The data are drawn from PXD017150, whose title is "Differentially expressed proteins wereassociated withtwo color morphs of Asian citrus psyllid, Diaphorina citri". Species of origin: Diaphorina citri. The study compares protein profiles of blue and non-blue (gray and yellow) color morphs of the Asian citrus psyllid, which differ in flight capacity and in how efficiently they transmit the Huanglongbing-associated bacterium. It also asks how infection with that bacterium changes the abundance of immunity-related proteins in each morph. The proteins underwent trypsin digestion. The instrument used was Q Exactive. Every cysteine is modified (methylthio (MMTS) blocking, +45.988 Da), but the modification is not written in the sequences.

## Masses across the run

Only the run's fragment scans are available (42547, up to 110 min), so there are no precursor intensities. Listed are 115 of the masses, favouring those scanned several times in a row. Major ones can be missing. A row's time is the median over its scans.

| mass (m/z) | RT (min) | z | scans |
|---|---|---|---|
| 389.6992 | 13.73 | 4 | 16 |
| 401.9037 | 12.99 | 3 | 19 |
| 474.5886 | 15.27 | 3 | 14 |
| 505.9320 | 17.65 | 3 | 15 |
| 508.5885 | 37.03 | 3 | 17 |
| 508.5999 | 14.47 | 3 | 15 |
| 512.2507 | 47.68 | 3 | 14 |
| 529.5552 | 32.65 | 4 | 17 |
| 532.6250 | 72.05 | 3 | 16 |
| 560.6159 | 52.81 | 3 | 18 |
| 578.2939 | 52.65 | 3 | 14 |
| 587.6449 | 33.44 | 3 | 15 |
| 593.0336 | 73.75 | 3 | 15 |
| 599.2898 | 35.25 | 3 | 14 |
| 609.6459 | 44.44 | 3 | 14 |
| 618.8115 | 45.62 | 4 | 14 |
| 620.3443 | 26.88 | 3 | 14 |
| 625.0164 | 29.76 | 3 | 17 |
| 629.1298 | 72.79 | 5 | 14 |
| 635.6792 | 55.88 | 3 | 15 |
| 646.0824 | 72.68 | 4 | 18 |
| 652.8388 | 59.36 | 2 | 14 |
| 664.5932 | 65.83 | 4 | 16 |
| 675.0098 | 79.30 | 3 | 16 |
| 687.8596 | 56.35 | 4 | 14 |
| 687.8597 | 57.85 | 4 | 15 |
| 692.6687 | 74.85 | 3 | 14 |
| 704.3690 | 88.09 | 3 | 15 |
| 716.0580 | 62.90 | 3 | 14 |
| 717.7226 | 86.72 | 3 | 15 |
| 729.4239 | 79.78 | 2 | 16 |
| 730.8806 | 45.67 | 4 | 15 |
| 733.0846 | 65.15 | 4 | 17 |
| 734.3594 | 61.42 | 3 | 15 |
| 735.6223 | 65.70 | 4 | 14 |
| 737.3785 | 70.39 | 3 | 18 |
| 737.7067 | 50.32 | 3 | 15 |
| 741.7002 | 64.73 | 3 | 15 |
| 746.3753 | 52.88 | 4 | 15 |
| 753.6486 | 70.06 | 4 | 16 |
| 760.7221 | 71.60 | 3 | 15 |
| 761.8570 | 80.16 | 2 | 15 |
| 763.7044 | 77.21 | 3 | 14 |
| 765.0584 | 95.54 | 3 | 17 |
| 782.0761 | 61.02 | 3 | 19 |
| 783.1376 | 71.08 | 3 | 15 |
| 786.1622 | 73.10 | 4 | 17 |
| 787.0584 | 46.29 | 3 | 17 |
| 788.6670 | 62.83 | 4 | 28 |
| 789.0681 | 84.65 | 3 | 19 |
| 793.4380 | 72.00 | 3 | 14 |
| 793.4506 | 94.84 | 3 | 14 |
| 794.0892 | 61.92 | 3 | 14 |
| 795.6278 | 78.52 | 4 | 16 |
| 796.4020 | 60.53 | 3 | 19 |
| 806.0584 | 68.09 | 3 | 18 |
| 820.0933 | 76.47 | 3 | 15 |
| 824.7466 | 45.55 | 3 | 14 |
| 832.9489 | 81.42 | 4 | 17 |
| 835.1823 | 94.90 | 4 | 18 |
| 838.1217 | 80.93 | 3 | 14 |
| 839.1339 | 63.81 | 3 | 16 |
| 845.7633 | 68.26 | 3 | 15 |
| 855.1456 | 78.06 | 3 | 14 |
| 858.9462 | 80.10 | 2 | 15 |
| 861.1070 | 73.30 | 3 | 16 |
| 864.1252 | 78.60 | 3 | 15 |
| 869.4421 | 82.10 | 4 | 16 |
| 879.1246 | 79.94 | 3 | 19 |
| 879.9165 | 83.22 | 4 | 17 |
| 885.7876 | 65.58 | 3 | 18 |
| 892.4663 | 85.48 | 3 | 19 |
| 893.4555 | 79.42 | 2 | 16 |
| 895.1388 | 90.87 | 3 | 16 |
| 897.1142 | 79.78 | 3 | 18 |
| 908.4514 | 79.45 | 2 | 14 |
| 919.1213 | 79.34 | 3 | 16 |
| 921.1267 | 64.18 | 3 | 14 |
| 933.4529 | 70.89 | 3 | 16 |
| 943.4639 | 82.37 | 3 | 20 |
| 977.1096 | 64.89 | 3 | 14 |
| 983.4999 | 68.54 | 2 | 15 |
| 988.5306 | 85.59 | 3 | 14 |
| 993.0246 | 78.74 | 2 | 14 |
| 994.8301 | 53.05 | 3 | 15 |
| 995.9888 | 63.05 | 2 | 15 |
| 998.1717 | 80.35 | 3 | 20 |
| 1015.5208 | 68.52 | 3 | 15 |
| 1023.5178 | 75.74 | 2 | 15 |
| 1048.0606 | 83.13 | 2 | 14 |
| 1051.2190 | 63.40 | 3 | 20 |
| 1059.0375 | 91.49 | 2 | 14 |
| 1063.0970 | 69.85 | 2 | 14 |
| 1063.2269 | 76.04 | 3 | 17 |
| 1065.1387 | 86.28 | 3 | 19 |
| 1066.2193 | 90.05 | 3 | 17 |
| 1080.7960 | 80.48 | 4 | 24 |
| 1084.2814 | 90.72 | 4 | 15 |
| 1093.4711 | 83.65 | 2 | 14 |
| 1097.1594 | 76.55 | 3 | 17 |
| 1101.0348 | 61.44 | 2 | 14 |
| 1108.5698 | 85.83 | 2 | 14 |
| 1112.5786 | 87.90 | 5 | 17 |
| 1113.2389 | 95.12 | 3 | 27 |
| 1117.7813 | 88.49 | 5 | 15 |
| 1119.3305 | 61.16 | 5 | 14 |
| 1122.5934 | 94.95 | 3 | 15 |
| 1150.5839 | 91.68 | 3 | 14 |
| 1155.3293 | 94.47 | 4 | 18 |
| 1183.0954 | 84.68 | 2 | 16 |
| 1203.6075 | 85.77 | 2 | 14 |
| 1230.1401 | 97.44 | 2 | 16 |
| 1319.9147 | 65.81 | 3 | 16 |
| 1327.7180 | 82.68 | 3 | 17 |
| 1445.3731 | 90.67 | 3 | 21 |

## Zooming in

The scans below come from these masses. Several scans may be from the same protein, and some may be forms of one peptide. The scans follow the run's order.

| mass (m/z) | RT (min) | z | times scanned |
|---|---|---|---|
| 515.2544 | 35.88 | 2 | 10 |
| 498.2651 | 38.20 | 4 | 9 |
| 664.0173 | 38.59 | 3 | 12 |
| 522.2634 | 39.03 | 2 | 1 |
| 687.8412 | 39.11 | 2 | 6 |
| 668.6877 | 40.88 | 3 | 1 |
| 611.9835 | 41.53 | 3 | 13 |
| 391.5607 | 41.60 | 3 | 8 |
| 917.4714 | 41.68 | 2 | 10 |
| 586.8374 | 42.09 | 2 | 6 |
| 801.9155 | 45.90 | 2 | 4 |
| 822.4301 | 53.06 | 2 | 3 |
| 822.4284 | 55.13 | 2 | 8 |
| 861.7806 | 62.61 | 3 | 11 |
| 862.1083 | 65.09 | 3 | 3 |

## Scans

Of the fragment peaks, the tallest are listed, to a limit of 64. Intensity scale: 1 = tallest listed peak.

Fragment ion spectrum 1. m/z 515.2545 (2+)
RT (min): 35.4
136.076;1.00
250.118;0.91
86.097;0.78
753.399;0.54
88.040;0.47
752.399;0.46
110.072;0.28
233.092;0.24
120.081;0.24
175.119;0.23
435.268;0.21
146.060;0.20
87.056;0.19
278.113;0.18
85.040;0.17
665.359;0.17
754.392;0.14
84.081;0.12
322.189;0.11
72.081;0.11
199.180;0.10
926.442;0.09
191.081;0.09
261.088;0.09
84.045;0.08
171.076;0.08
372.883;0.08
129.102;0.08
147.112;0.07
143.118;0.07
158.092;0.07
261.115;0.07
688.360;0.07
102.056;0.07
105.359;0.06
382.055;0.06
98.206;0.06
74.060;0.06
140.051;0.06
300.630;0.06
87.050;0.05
Possible peptides:
  NYSTELFR - 99%
Identified fragments: immonium T at 74.060; immonium E-H2O at 84.045; immonium L/I at 86.097; a1 at 87.056; immonium E at 102.056; immonium F at 120.081; immonium Y at 136.076; y1-NH3 at 158.092; y1 at 175.119; a2 at 250.118; b2-NH3 at 261.088; b2 at 278.113; y2 at 322.189; y3 at 435.268; y5 at 665.359; y6 at 752.399

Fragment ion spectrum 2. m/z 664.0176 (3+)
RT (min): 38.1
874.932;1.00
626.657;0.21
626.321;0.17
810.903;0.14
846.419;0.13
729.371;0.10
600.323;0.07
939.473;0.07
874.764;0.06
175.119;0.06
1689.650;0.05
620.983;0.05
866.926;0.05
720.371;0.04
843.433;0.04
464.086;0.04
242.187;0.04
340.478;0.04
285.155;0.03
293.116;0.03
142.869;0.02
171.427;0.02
Possible peptides:
  LKGAYEEAQEQLEAVRR - 90%
Identified fragments: y1 at 175.119; b2 at 242.187; int YE at 293.116; y10++ at 600.323; y16+++ at 626.321; y16+++ isotope at 626.657; y12-H2O++ at 720.371; y12++ at 729.371; y13++ at 810.903; y14++ at 846.419; y15++ at 874.932

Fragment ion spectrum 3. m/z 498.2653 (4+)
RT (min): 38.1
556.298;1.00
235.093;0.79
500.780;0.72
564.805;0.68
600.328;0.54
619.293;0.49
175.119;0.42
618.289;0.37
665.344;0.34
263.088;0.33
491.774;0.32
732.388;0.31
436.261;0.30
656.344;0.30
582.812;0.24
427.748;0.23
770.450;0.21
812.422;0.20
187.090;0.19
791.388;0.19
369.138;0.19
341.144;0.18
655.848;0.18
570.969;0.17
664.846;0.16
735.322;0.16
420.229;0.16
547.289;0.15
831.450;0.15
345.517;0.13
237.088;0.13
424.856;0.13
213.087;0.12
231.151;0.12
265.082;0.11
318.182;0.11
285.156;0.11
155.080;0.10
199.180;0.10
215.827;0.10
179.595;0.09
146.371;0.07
Possible peptides:
  LKGAYEEAQEQLEAVRR - 90%
Identified fragments: y1 at 175.119; y7-NH3++ at 427.748; y7++ at 436.261; y8-H2O++ at 491.774; y8++ at 500.780; y9-NH3++ at 556.298; y9++ at 564.805; y10++ at 600.328; y11-H2O++ at 655.848; y11-NH3++ at 656.344; y11++ at 664.846; b7 at 791.388

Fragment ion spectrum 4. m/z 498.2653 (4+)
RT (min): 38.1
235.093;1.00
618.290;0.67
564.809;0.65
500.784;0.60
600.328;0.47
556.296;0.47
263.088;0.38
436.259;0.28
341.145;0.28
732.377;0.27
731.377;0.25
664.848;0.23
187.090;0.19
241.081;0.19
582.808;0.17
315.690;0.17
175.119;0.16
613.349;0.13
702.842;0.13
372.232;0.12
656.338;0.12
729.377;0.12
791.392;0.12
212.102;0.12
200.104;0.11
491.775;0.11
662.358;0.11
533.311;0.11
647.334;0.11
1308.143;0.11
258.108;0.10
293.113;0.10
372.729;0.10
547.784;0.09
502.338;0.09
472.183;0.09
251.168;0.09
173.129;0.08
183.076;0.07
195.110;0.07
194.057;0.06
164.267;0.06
The same precursor as scan 3 and at about the same time. The peaks in common include that scan's b7, y1, y7++, y8++, y9++, y10++ and y11++.
Possible peptides:
  LKGAYEEAQEQLEAVRR - 99%
Identified fragments: y1 at 175.119; int AQ at 200.104; y4++ at 251.168; int QE at 258.108; int YE at 293.113; y5++ at 315.690; y6++ at 372.232; y7++ at 436.259; y8-H2O++ at 491.775; y8++ at 500.784; b5 at 533.311; y9-NH3++ at 556.296; y9++ at 564.809; y10++ at 600.328; y5-NH3 at 613.349; y11-NH3++ at 656.338; b6 at 662.358; y11++ at 664.848; y12++ at 729.377; b7 at 791.392

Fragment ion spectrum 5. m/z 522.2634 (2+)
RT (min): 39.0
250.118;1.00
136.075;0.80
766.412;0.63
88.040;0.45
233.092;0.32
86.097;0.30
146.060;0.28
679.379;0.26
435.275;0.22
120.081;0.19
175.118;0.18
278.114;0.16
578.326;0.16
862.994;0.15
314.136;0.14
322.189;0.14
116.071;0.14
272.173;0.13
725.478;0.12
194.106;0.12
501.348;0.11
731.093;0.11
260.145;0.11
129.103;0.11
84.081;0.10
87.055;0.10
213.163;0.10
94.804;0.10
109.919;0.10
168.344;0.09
Relative to scan 1, the neutral mass is about 14.02 Da heavier. Shared peaks include that scan's b2, y1, y2 and y3. Moved by the same mass: scan 1's y5 to 679.379, y6 to 766.412.
Possible peptides:
  NYSTE[Methyl]LFR - 90%
Identified fragments: immonium L/I at 86.097; a1 at 87.055; immonium F at 120.081; immonium Y at 136.075; y1 at 175.118; a2 at 250.118; b2 at 278.114; y2 at 322.189; y3 at 435.275; y4 at 578.326; y5 at 679.379; y6 at 766.412

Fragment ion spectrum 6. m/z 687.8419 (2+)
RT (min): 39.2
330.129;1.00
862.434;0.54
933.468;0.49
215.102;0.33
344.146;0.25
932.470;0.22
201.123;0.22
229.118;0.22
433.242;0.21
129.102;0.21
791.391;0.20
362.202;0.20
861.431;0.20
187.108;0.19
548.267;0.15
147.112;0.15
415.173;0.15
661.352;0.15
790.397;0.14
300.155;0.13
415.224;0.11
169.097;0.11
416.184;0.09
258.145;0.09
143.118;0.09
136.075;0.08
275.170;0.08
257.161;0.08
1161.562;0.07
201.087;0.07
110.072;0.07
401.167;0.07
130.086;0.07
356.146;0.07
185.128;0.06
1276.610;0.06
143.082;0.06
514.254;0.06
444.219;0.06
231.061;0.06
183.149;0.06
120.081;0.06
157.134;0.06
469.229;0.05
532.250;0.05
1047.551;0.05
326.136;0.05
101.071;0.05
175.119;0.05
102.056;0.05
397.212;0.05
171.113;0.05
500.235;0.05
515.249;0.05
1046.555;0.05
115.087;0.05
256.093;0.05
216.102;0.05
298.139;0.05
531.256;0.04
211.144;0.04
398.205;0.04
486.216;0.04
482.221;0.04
Possible peptides:
  VDDLAAELDASQK - 99%
Identified fragments: immonium Q at 101.071; immonium E at 102.056; int AA-CO at 115.087; y1-H2O at 129.102; y1-NH3 at 130.086; int AA at 143.082; y1 at 147.112; int LA-CO at 157.134; int LA at 185.128; a2 at 187.108; int AE at 201.087; int DL-CO at 201.123; b2 at 215.102; int DL at 229.118; int DD at 231.061; y2-H2O at 257.161; y2-NH3 at 258.145; y2 at 275.170; int DLA at 300.155; b3 at 330.129; int DDL at 344.146; y3 at 362.202; y4-H2O at 415.224; y4 at 433.242; b5 at 514.254; y5 at 548.267; y6 at 661.352; y7 at 790.397; y8 at 861.431; y9 at 932.470

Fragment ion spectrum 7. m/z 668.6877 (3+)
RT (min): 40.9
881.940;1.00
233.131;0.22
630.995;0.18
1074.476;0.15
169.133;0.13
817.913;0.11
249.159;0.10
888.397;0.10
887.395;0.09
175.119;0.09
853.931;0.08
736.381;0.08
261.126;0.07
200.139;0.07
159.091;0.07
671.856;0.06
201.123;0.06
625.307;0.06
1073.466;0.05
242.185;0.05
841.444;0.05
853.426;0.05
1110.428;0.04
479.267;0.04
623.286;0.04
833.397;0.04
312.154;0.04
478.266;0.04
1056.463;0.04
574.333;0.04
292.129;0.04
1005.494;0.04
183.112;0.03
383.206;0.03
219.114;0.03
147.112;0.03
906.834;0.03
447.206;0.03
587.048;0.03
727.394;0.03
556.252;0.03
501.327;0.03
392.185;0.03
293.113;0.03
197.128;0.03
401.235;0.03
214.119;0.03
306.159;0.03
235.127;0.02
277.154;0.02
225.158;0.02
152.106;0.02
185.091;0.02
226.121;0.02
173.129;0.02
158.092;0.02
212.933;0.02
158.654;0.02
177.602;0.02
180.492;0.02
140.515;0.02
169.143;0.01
Possible peptides:
  LKGAYEE[Methyl]AQEQLEAVRR - 10%
  LKGAYEEAQE[Methyl]QLEAVRR - 10%
  LKGAYEEAQEQLE[Methyl]AVRR - 10%
Localization is not certain.
Identified fragments under the best match: y1-NH3 at 158.092; y1 at 175.119; b2-NH3 at 225.158; b2 at 242.185; int GAY at 292.129; y4 at 501.327; y16+++ at 630.995; y11++ at 671.856; y12++ at 736.381; y13++ at 817.913; y14++ at 853.426; y14++ isotope at 853.931; y15++ at 881.940

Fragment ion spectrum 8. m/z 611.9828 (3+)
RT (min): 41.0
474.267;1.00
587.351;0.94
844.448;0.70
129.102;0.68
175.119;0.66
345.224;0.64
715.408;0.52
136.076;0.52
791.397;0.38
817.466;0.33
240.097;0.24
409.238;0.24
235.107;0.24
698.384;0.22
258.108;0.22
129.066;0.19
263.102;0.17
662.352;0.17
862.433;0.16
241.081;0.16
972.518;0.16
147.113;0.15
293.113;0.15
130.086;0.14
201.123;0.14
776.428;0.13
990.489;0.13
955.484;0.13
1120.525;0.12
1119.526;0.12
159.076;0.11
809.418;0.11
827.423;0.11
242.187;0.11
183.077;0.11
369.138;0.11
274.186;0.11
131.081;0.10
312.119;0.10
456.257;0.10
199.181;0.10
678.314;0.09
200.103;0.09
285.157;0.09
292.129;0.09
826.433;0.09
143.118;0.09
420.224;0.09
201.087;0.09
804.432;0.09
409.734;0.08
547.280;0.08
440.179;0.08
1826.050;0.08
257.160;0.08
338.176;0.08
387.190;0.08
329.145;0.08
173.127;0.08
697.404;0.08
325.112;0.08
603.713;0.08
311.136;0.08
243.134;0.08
Compared with scan 4, this peptide measures about 156.11 Da lighter. Shared peaks include scan 4's b6, b7 and y1.
Possible peptides:
  LKGAYEEAQEQLEAVR - 98%
Identified fragments: int GA at 129.066; immonium Y at 136.076; y1 at 175.119; int EA-H2O at 183.077; int AQ at 200.103; int EA at 201.087; int AY at 235.107; int QE-H2O at 240.097; b2 at 242.187; int LE at 243.134; y2-NH3 at 257.160; int QE at 258.108; y2 at 274.186; int GAY at 292.129; int YE at 293.113; int EAQ-H2O at 311.136; int EAQ at 329.145; y3 at 345.224; b7-H2O++ at 387.190; int KGAY at 420.224; y4-H2O at 456.257; y4 at 474.267; y5 at 587.351; b6 at 662.352; y6-H2O at 697.404; y6-NH3 at 698.384; y6 at 715.408; b7 at 791.397; y7-H2O at 826.433; y7-NH3 at 827.423; y7 at 844.448; b8 at 862.433; y8-NH3 at 955.484; y8 at 972.518; b9 at 990.489; b10 at 1119.526; b10 isotope at 1120.525

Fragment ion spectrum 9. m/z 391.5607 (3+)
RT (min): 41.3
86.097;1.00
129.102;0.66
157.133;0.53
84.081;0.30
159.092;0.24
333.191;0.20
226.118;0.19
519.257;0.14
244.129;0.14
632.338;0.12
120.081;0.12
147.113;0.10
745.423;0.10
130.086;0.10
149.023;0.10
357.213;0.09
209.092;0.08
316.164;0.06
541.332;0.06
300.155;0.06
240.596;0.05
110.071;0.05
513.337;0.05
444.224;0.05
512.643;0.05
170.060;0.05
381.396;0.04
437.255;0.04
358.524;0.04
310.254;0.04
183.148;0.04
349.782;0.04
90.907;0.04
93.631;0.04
Possible peptides:
  AIDKIIGEWK - 99%
Identified fragments: immonium K-NH3 at 84.081; immonium L/I at 86.097; y1-H2O at 129.102; y1-NH3 at 130.086; y1 at 147.113; a2 at 157.133; immonium W at 159.092; int DK at 244.129; b3 at 300.155; y2-NH3 at 316.164; y2 at 333.191; int IDK at 357.213; y3-H2O at 444.224; a5 at 513.337; y4 at 519.257; b5 at 541.332; y5 at 632.338; y6 at 745.423

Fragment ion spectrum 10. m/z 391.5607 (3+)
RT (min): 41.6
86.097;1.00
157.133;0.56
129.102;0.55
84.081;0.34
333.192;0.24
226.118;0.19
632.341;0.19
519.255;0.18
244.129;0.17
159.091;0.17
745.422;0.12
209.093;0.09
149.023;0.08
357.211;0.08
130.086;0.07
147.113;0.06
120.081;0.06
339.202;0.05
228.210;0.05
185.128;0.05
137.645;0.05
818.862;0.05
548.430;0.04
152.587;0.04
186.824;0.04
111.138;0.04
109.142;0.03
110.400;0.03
The same precursor as scan 9 and at about the same time. Recurring here: that scan's y1, y2, y4, y5 and y6.
Possible peptides:
  AIDKIIGEWK - 99%
Identified fragments: immonium K-NH3 at 84.081; immonium L/I at 86.097; y1-H2O at 129.102; y1-NH3 at 130.086; y1 at 147.113; a2 at 157.133; immonium W at 159.091; b2 at 185.128; int DK at 244.129; y2 at 333.192; int IDK at 357.211; y4 at 519.255; y5 at 632.341; y6 at 745.422

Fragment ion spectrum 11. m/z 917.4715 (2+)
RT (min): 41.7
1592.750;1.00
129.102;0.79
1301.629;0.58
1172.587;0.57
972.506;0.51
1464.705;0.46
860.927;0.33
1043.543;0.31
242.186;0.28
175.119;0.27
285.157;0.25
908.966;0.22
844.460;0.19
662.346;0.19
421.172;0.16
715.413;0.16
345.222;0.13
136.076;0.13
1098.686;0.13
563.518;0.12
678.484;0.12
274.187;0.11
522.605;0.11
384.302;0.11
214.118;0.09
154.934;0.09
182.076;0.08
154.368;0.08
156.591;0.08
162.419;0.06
The same neutral mass as scan 8, at another charge. Recurring here: scan 8's b2, b6, y1, y2, y3, y6, y7 and y8.
Possible peptides:
  LKGAYEEAQEQLEAVR - 99%
Identified fragments: immonium Y at 136.076; y1 at 175.119; b2 at 242.186; y2 at 274.187; y3 at 345.222; int GAYE at 421.172; b6 at 662.346; y6 at 715.413; y7 at 844.460; y15++ at 860.927; prec-NH3++ at 908.966; y8 at 972.506; y9 at 1043.543; y10 at 1172.587; y11 at 1301.629; y12 at 1464.705; y14 at 1592.750

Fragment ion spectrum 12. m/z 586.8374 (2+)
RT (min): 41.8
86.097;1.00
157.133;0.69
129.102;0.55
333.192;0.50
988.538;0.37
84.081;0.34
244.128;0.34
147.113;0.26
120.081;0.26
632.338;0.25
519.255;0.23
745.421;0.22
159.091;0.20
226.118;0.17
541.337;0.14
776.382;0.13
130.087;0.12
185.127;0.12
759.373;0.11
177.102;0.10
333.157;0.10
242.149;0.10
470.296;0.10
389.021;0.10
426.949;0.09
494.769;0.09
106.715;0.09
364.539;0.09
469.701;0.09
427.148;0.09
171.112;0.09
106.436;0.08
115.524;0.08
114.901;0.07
Same neutral mass as scan 9, at another charge. The peaks in common include scan 9's b5, y1, y2, y4, y5 and y6.
Possible peptides:
  AIDKIIGEWK - 99%
Identified fragments: immonium K-NH3 at 84.081; immonium L/I at 86.097; y1-H2O at 129.102; y1-NH3 at 130.087; y1 at 147.113; a2 at 157.133; immonium W at 159.091; int IG at 171.112; b2 at 185.127; int DK at 244.128; y2 at 333.192; int IDKI at 470.296; y8++ at 494.769; y4 at 519.255; b5 at 541.337; y5 at 632.338; y6 at 745.421; y8 at 988.538

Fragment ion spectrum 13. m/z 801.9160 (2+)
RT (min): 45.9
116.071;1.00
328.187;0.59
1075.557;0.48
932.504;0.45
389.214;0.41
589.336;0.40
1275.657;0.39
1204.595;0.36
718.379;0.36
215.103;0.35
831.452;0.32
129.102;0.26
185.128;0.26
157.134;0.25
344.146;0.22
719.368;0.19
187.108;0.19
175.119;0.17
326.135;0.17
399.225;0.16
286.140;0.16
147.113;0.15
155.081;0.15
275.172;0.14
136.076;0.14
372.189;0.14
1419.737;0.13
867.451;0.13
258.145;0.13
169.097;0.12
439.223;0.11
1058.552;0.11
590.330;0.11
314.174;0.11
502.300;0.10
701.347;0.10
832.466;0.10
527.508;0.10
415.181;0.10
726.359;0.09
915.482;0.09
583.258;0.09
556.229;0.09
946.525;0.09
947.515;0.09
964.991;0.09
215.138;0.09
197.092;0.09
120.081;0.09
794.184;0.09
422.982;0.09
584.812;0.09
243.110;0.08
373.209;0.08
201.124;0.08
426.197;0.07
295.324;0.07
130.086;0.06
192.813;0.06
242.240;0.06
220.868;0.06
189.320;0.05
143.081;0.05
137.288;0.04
Possible peptides:
  LAE[Methyl]AEE[Methyl]TIESLNQK - 90%
Identified fragments: y1-H2O at 129.102; y1-NH3 at 130.086; y1 at 147.113; a2 at 157.134; b2 at 185.128; int AE[Methyl]-CO at 187.108; int AE[Methyl]-H2O at 197.092; int SL at 201.124; int AE[Methyl] at 215.103; int TI at 215.138; int NQ at 243.110; y2-NH3 at 258.145; y2 at 275.172; int AE[Methyl]A at 286.140; int E[Methyl]AE-H2O at 326.135; b3 at 328.187; int E[Methyl]AE at 344.146; y3-NH3 at 372.189; y3 at 389.214; b4 at 399.225; int AE[Methyl]AE at 415.181; y4 at 502.300; y5 at 589.336; y6-NH3 at 701.347; y6 at 718.379; y7 at 831.452; b8-H2O at 867.451; y8-NH3 at 915.482; y8 at 932.504; y9 at 1075.557; y10 at 1204.595; y11 at 1275.657

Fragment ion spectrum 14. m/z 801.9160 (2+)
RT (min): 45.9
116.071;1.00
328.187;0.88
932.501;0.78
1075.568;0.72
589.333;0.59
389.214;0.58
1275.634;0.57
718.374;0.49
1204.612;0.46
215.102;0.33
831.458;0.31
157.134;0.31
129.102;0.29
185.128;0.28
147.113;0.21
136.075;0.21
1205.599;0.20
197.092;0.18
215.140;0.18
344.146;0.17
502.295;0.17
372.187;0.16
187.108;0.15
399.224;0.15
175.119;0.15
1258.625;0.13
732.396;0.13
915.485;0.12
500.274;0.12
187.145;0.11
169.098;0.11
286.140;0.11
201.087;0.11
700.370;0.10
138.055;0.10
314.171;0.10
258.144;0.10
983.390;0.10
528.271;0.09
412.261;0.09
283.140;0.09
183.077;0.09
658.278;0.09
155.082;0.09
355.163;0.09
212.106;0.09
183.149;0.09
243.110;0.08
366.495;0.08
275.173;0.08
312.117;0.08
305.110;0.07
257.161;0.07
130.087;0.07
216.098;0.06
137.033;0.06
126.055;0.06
The same precursor as scan 13 and at about the same time. Shared peaks include that scan's y4, y5, y6, y7, y8, y9, y10 and y11.
Possible peptides:
  LAE[Methyl]AEE[Methyl]TIESLNQK - 90%
Identified fragments: y1-H2O at 129.102; y1-NH3 at 130.087; y1 at 147.113; a2 at 157.134; int AE-H2O at 183.077; b2 at 185.128; int AE[Methyl]-CO at 187.108; int TI-CO at 187.145; int AE[Methyl]-H2O at 197.092; int AE at 201.087; int AE[Methyl] at 215.102; int TI at 215.140; int NQ at 243.110; y2-H2O at 257.161; y2-NH3 at 258.144; y2 at 275.173; int AE[Methyl]A at 286.140; b3 at 328.187; int E[Methyl]AE at 344.146; y3-NH3 at 372.187; y3 at 389.214; b4 at 399.224; a5 at 500.274; y4 at 502.295; b5 at 528.271; y5 at 589.333; y6-H2O at 700.370; y6 at 718.374; y7 at 831.458; y8-NH3 at 915.485; y8 at 932.501; y9 at 1075.568; y10 at 1204.612; y11-NH3 at 1258.625; y11 at 1275.634

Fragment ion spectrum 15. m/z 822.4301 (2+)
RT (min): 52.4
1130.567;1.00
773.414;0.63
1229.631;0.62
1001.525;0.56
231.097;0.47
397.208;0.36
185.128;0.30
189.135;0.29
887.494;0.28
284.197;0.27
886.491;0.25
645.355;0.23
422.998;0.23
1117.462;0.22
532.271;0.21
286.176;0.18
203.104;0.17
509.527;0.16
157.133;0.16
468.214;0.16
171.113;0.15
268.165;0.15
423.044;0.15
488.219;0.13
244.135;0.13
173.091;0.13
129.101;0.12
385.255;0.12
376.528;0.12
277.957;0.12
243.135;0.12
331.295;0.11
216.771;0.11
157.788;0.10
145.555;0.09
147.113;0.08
Possible peptides:
  LATEVEDLQLEVDR[Methyl] - 55%
  LATEVEDLQLE[Methyl]VDR - 25%
  LATEVEDLQLEVD[Methyl]R - 10%
Localization is not certain.
Identified fragments under the best match: a2 at 157.133; int AT at 173.091; b2 at 185.128; y1 at 189.135; int TE-CO at 203.104; int TE at 231.097; int LE at 243.135; b3-H2O at 268.165; b3 at 286.176; b4-H2O at 397.208; y4 at 532.271; y5 at 645.355; y6 at 773.414; y7 at 886.491; y8 at 1001.525; y9 at 1130.567; y10 at 1229.631

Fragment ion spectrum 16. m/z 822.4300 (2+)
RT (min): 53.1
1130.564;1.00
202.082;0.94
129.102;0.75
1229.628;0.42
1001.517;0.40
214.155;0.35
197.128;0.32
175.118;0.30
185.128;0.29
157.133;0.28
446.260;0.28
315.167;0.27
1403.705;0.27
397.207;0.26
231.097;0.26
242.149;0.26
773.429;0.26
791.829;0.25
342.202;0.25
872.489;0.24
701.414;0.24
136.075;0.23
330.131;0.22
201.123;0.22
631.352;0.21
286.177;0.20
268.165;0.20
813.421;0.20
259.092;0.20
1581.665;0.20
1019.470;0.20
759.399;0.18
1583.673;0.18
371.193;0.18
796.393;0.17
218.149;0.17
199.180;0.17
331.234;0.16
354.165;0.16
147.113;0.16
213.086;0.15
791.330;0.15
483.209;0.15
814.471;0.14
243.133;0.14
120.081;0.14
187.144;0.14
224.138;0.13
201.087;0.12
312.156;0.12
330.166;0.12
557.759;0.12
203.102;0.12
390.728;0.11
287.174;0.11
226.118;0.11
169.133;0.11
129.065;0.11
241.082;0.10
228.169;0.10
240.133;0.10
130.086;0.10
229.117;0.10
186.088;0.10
Possible peptides: unknown

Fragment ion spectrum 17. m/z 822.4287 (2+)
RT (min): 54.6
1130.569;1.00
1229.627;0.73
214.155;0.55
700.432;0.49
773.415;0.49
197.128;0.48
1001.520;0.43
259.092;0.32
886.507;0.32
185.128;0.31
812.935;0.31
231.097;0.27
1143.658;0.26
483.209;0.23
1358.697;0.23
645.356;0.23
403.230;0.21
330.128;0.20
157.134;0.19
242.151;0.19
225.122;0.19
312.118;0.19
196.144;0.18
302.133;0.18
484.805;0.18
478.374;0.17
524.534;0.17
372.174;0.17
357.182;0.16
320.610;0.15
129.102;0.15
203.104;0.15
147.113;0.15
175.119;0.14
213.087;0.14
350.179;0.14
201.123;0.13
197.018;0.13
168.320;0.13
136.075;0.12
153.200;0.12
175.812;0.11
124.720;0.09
Possible peptides: unidentified

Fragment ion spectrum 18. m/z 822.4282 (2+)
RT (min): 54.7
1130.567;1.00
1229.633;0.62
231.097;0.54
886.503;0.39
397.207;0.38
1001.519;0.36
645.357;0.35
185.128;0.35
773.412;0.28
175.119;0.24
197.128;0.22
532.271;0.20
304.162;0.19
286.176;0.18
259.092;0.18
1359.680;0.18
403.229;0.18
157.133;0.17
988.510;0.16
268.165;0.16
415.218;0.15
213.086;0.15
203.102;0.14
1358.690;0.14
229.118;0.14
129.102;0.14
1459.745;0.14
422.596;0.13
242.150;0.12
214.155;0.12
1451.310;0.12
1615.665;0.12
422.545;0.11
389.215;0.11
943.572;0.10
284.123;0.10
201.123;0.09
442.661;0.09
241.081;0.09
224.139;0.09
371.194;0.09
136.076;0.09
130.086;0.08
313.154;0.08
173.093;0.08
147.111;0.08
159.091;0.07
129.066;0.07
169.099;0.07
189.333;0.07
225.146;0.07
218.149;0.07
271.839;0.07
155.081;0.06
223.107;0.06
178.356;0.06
Possible peptides: not identified

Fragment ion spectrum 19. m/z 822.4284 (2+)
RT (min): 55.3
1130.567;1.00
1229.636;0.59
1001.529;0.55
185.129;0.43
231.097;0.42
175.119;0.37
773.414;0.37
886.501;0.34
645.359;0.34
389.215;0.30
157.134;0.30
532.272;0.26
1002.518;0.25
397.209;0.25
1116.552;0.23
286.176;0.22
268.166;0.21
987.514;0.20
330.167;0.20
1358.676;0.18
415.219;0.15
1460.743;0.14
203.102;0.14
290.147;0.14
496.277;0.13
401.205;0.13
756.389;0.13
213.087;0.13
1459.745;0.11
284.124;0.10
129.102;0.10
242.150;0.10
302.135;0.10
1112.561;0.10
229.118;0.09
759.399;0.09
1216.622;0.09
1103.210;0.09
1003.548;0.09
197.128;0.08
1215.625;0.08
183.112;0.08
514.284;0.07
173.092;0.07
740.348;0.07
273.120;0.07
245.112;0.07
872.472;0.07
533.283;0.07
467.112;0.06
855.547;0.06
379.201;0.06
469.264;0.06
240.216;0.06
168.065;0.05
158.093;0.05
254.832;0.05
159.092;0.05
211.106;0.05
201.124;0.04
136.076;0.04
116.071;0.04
Possible peptides:
  LATEVEDLQLE[Methyl]VDR - 90%
Identified fragments: a2 at 157.134; y1-NH3 at 158.093; int AT at 173.092; y1 at 175.119; b2 at 185.129; int EV-CO at 201.124; int TE-CO at 203.102; int EV-H2O at 211.106; int TE-H2O at 213.087; int EV at 229.118; int TE at 231.097; int LQ at 242.150; b3-H2O at 268.166; y2-NH3 at 273.120; int ATE-H2O at 284.124; b3 at 286.176; y2 at 290.147; int ATE at 302.135; int TEV at 330.167; y3 at 389.215; b4-H2O at 397.209; int ATEV at 401.205; b4 at 415.219; b5-H2O at 496.277; b5 at 514.284; y4 at 532.272; y5 at 645.359; b7-H2O at 740.348; y6-NH3 at 756.389; y6 at 773.414; y7 at 886.501; y8 at 1001.529; y9 at 1130.567; y10 at 1229.636; y11 at 1358.676; y12 at 1459.745; y12 isotope at 1460.743

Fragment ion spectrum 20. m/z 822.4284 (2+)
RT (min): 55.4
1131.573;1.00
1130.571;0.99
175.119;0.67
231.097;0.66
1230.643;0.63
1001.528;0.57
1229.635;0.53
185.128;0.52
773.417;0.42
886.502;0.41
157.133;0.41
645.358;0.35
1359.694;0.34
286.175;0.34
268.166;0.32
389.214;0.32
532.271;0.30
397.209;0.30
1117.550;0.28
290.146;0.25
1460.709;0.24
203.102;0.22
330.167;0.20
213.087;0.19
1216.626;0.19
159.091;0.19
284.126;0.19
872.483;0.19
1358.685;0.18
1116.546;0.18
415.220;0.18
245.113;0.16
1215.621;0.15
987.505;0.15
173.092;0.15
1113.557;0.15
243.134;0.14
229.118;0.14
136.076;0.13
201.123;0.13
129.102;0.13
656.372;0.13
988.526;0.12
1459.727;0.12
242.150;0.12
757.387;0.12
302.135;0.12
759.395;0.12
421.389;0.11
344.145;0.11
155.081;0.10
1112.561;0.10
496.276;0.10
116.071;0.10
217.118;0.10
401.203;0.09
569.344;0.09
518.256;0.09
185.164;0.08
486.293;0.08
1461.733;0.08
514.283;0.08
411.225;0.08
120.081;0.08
The same precursor as scan 19 and at about the same time. The peaks in common include that scan's y5, y6, y7, y8, y9, y10, y11 and y12.
Possible peptides:
  LATEVEDLQLE[Methyl]VDR - 90%
Identified fragments: int AT-H2O at 155.081; a2 at 157.133; int AT at 173.092; y1 at 175.119; b2 at 185.128; int EV-CO at 201.123; int TE-CO at 203.102; int TE-H2O at 213.087; int EV at 229.118; int TE at 231.097; int LQ at 242.150; int E[Methyl]V at 243.134; b3-H2O at 268.166; int ATE-H2O at 284.126; b3 at 286.175; y2 at 290.146; int ATE at 302.135; int TEV at 330.167; int VED at 344.145; y3 at 389.214; b4-H2O at 397.209; int ATEV at 401.203; b4 at 415.220; a5 at 486.293; b5-H2O at 496.276; b5 at 514.283; y4 at 532.271; y5 at 645.358; y6 at 773.417; y7 at 886.502; y8 at 1001.528; y9-NH3 at 1113.557; y9 at 1130.571; y9 isotope at 1131.573; y10 at 1229.635; y10 isotope at 1230.643; y11 at 1358.685; y12 at 1459.727

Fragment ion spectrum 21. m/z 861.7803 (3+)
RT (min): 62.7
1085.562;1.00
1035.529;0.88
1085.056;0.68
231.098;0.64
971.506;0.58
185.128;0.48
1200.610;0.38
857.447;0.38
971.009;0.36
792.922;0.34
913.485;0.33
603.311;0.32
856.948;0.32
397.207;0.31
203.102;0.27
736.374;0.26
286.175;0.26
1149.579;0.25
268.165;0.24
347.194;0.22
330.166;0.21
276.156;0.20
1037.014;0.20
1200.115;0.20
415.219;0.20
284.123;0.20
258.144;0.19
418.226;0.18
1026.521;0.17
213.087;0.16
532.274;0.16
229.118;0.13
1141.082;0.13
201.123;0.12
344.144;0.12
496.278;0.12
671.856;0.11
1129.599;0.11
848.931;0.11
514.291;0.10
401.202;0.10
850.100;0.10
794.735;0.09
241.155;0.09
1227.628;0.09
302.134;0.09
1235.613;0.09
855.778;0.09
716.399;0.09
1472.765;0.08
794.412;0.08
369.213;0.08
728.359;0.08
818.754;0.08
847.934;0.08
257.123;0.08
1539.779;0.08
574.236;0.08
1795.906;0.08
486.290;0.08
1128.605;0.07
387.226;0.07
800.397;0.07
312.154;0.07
Relative to scan 19, the neutral mass is about 939.48 Da heavier. Recurring here: scan 19's b2, b3, b4 and b5.
Possible peptides:
  LATEVEDLQLEVDRANAIANAAEK - 99%
Identified fragments: b2 at 185.128; int EV-CO at 201.123; int TE-CO at 203.102; int TE-H2O at 213.087; int EV at 229.118; int TE at 231.098; int ANA at 257.123; y2-H2O at 258.144; b3-H2O at 268.165; y2 at 276.156; int ATE-H2O at 284.123; b3 at 286.175; int ATE at 302.134; y3-NH3 at 330.166; int VED at 344.144; y3 at 347.194; a4 at 387.226; b4-H2O at 397.207; y4-NH3 at 401.202; b4 at 415.219; y4 at 418.226; a5 at 486.290; b5-H2O at 496.278; b5 at 514.291; y5 at 532.274; y6 at 603.311; y13++ at 671.856; y7 at 716.399; y14++ at 736.374; y15++ at 792.922; y16-H2O++ at 847.934; prec-H2O+++ at 855.778; y16++ at 856.948; y16++ isotope at 857.447; y17++ at 913.485; y18++ at 971.009; y18++ isotope at 971.506; b19++ at 1026.521; y19++ at 1035.529; y20++ at 1085.056; y20++ isotope at 1085.562; y11 at 1128.605; y21-NH3++ at 1141.082; y21++ at 1149.579; y22++ at 1200.115; y22++ isotope at 1200.610; y23++ at 1235.613

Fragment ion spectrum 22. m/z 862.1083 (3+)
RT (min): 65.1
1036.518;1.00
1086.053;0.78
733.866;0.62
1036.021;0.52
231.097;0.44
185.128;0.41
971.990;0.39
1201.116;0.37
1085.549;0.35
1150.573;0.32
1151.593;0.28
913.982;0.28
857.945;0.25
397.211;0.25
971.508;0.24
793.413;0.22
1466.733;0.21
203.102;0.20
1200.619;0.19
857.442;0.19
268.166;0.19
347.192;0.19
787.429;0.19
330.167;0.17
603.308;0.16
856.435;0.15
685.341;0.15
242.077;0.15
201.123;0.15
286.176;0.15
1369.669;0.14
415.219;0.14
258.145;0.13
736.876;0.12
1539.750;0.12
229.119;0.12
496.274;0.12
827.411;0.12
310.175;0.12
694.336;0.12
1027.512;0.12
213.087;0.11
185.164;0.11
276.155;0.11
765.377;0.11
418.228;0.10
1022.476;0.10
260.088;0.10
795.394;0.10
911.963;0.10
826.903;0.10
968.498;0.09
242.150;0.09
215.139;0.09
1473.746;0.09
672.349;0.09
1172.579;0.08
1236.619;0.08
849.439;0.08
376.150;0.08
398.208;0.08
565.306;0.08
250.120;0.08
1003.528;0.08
Relative to scan 21, the neutral mass is about 0.98 Da heavier. The peaks in common include that scan's b2, b3, b4, y2, y3, y4 and y6. Shifted by that mass, divided by the ion's charge: scan 21's y13++ to 672.349, y14++ to 736.876, y15++ to 793.413, y16++ to 857.442, y17++ to 913.982.
Possible peptides:
  LATEVEDLQLEVDRAN[Deamidated]AIANAAEK - 95%
Identified fragments: b2 at 185.128; y2-H2O at 258.145; b3-H2O at 268.166; y2 at 276.155; b3 at 286.176; y3-NH3 at 330.167; y3 at 347.192; b4-H2O at 397.211; b4 at 415.219; y4 at 418.228; b5-H2O at 496.274; y11++ at 565.306; y6 at 603.308; y13++ at 672.349; y14++ at 736.876; y8 at 787.429; y15++ at 793.413; prec-NH3+++ at 856.435; y16++ at 857.442; y16++ isotope at 857.945; y17++ at 913.982; y18++ at 971.508; y19-NH3++ at 1027.512; y19++ at 1036.021; y19++ isotope at 1036.518; y20++ at 1085.549; y20++ isotope at 1086.053

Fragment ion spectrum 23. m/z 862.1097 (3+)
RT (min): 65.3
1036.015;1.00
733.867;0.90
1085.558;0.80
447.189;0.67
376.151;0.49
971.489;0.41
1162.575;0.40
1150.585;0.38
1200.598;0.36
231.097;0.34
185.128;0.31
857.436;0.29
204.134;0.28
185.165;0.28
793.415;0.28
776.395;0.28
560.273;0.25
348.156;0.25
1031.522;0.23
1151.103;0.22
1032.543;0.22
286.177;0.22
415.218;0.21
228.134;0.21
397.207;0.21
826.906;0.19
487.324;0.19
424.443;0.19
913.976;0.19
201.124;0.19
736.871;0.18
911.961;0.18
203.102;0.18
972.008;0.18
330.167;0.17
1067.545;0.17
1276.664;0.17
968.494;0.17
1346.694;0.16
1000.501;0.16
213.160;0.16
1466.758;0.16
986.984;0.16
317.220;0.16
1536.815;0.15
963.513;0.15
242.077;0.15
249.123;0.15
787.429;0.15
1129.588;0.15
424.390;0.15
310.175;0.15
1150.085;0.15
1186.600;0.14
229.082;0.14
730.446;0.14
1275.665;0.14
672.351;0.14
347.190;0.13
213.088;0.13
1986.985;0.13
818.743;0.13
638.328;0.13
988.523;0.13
Same precursor as scan 22 and at about the same time. Shared peaks include that scan's y13++, y14++, y15++, y16++, y17++, y18++, y19++ and y20++.
Possible peptides:
  LATEVEDLQLEVDRAN[Deamidated]AIANAAEK - 95%
Identified fragments: b2 at 185.128; b3 at 286.177; y3-NH3 at 330.167; y3 at 347.190; b4-H2O at 397.207; b4 at 415.218; y13++ at 672.351; y14++ at 736.871; y8 at 787.429; y15++ at 793.415; y16++ at 857.436; y17++ at 913.976; y18++ at 971.489; y19++ at 1036.015; y20++ at 1085.558; y11 at 1129.588; y21++ at 1150.085; y21++ isotope at 1150.585; y22++ at 1200.598

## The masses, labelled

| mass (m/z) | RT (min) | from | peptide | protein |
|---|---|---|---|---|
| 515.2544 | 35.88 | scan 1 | NYSTELFR | Myosin heavy chain, muscle-like (A0A3Q0IZQ4) |
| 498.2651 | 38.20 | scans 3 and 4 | LKGAYEEAQEQLEAVRR | Myosin heavy chain, muscle-like (A0A3Q0IZQ4) |
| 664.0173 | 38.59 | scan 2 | LKGAYEEAQEQLEAVRR | Myosin heavy chain, muscle-like (A0A3Q0IZQ4) |
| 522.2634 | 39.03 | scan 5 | NYSTE[Methyl]LFR | Myosin heavy chain, muscle-like (A0A3Q0IZQ4) |
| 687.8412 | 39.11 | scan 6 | VDDLAAELDASQK | Myosin heavy chain, muscle-like (A0A3Q0IZQ4) |
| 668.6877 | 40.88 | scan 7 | LKGAYEE[Methyl]AQEQLEAVRR (only a guess) | Myosin heavy chain, muscle-like (A0A3Q0IZQ4), if the peptide is right |
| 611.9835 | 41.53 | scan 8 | LKGAYEEAQEQLEAVR | Myosin heavy chain, muscle-like (A0A3Q0IZQ4) |
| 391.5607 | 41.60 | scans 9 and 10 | AIDKIIGEWK | Myosin heavy chain, muscle-like (A0A3Q0IZQ4) |
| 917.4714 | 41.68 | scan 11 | LKGAYEEAQEQLEAVR | Myosin heavy chain, muscle-like (A0A3Q0IZQ4) |
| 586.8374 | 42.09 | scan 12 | AIDKIIGEWK | Myosin heavy chain, muscle-like (A0A3Q0IZQ4) |
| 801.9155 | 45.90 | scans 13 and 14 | LAE[Methyl]AEE[Methyl]TIESLNQK | Myosin heavy chain, muscle-like (A0A3Q0IZQ4) |
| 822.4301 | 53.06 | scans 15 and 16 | LATEVEDLQLEVDR[Methyl] (site uncertain) | Myosin heavy chain, muscle-like (A0A3Q0IZQ4) |
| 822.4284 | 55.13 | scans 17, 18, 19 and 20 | LATEVEDLQLE[Methyl]VDR | Myosin heavy chain, muscle-like (A0A3Q0IZQ4) |
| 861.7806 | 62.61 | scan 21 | LATEVEDLQLEVDRANAIANAAEK | Myosin heavy chain, muscle-like (A0A3Q0IZQ4) |
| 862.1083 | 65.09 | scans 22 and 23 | LATEVEDLQLEVDRAN[Deamidated]AIANAAEK | Myosin heavy chain, muscle-like (A0A3Q0IZQ4) |

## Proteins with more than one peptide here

- Scans 1, 2, 3, 4, 5, 6, 8, 9, 10, 11, 12, 13, 14, 15, 19, 20, 21, 22 and 23: 8 peptides of Myosin heavy chain, muscle-like (LOC103512418, A0A3Q0IZQ4). These scans cover residues 536-549, 560-583, 587-596, 633-645 and 782-806 of its 1228 residues. Scan 7 may belong here too.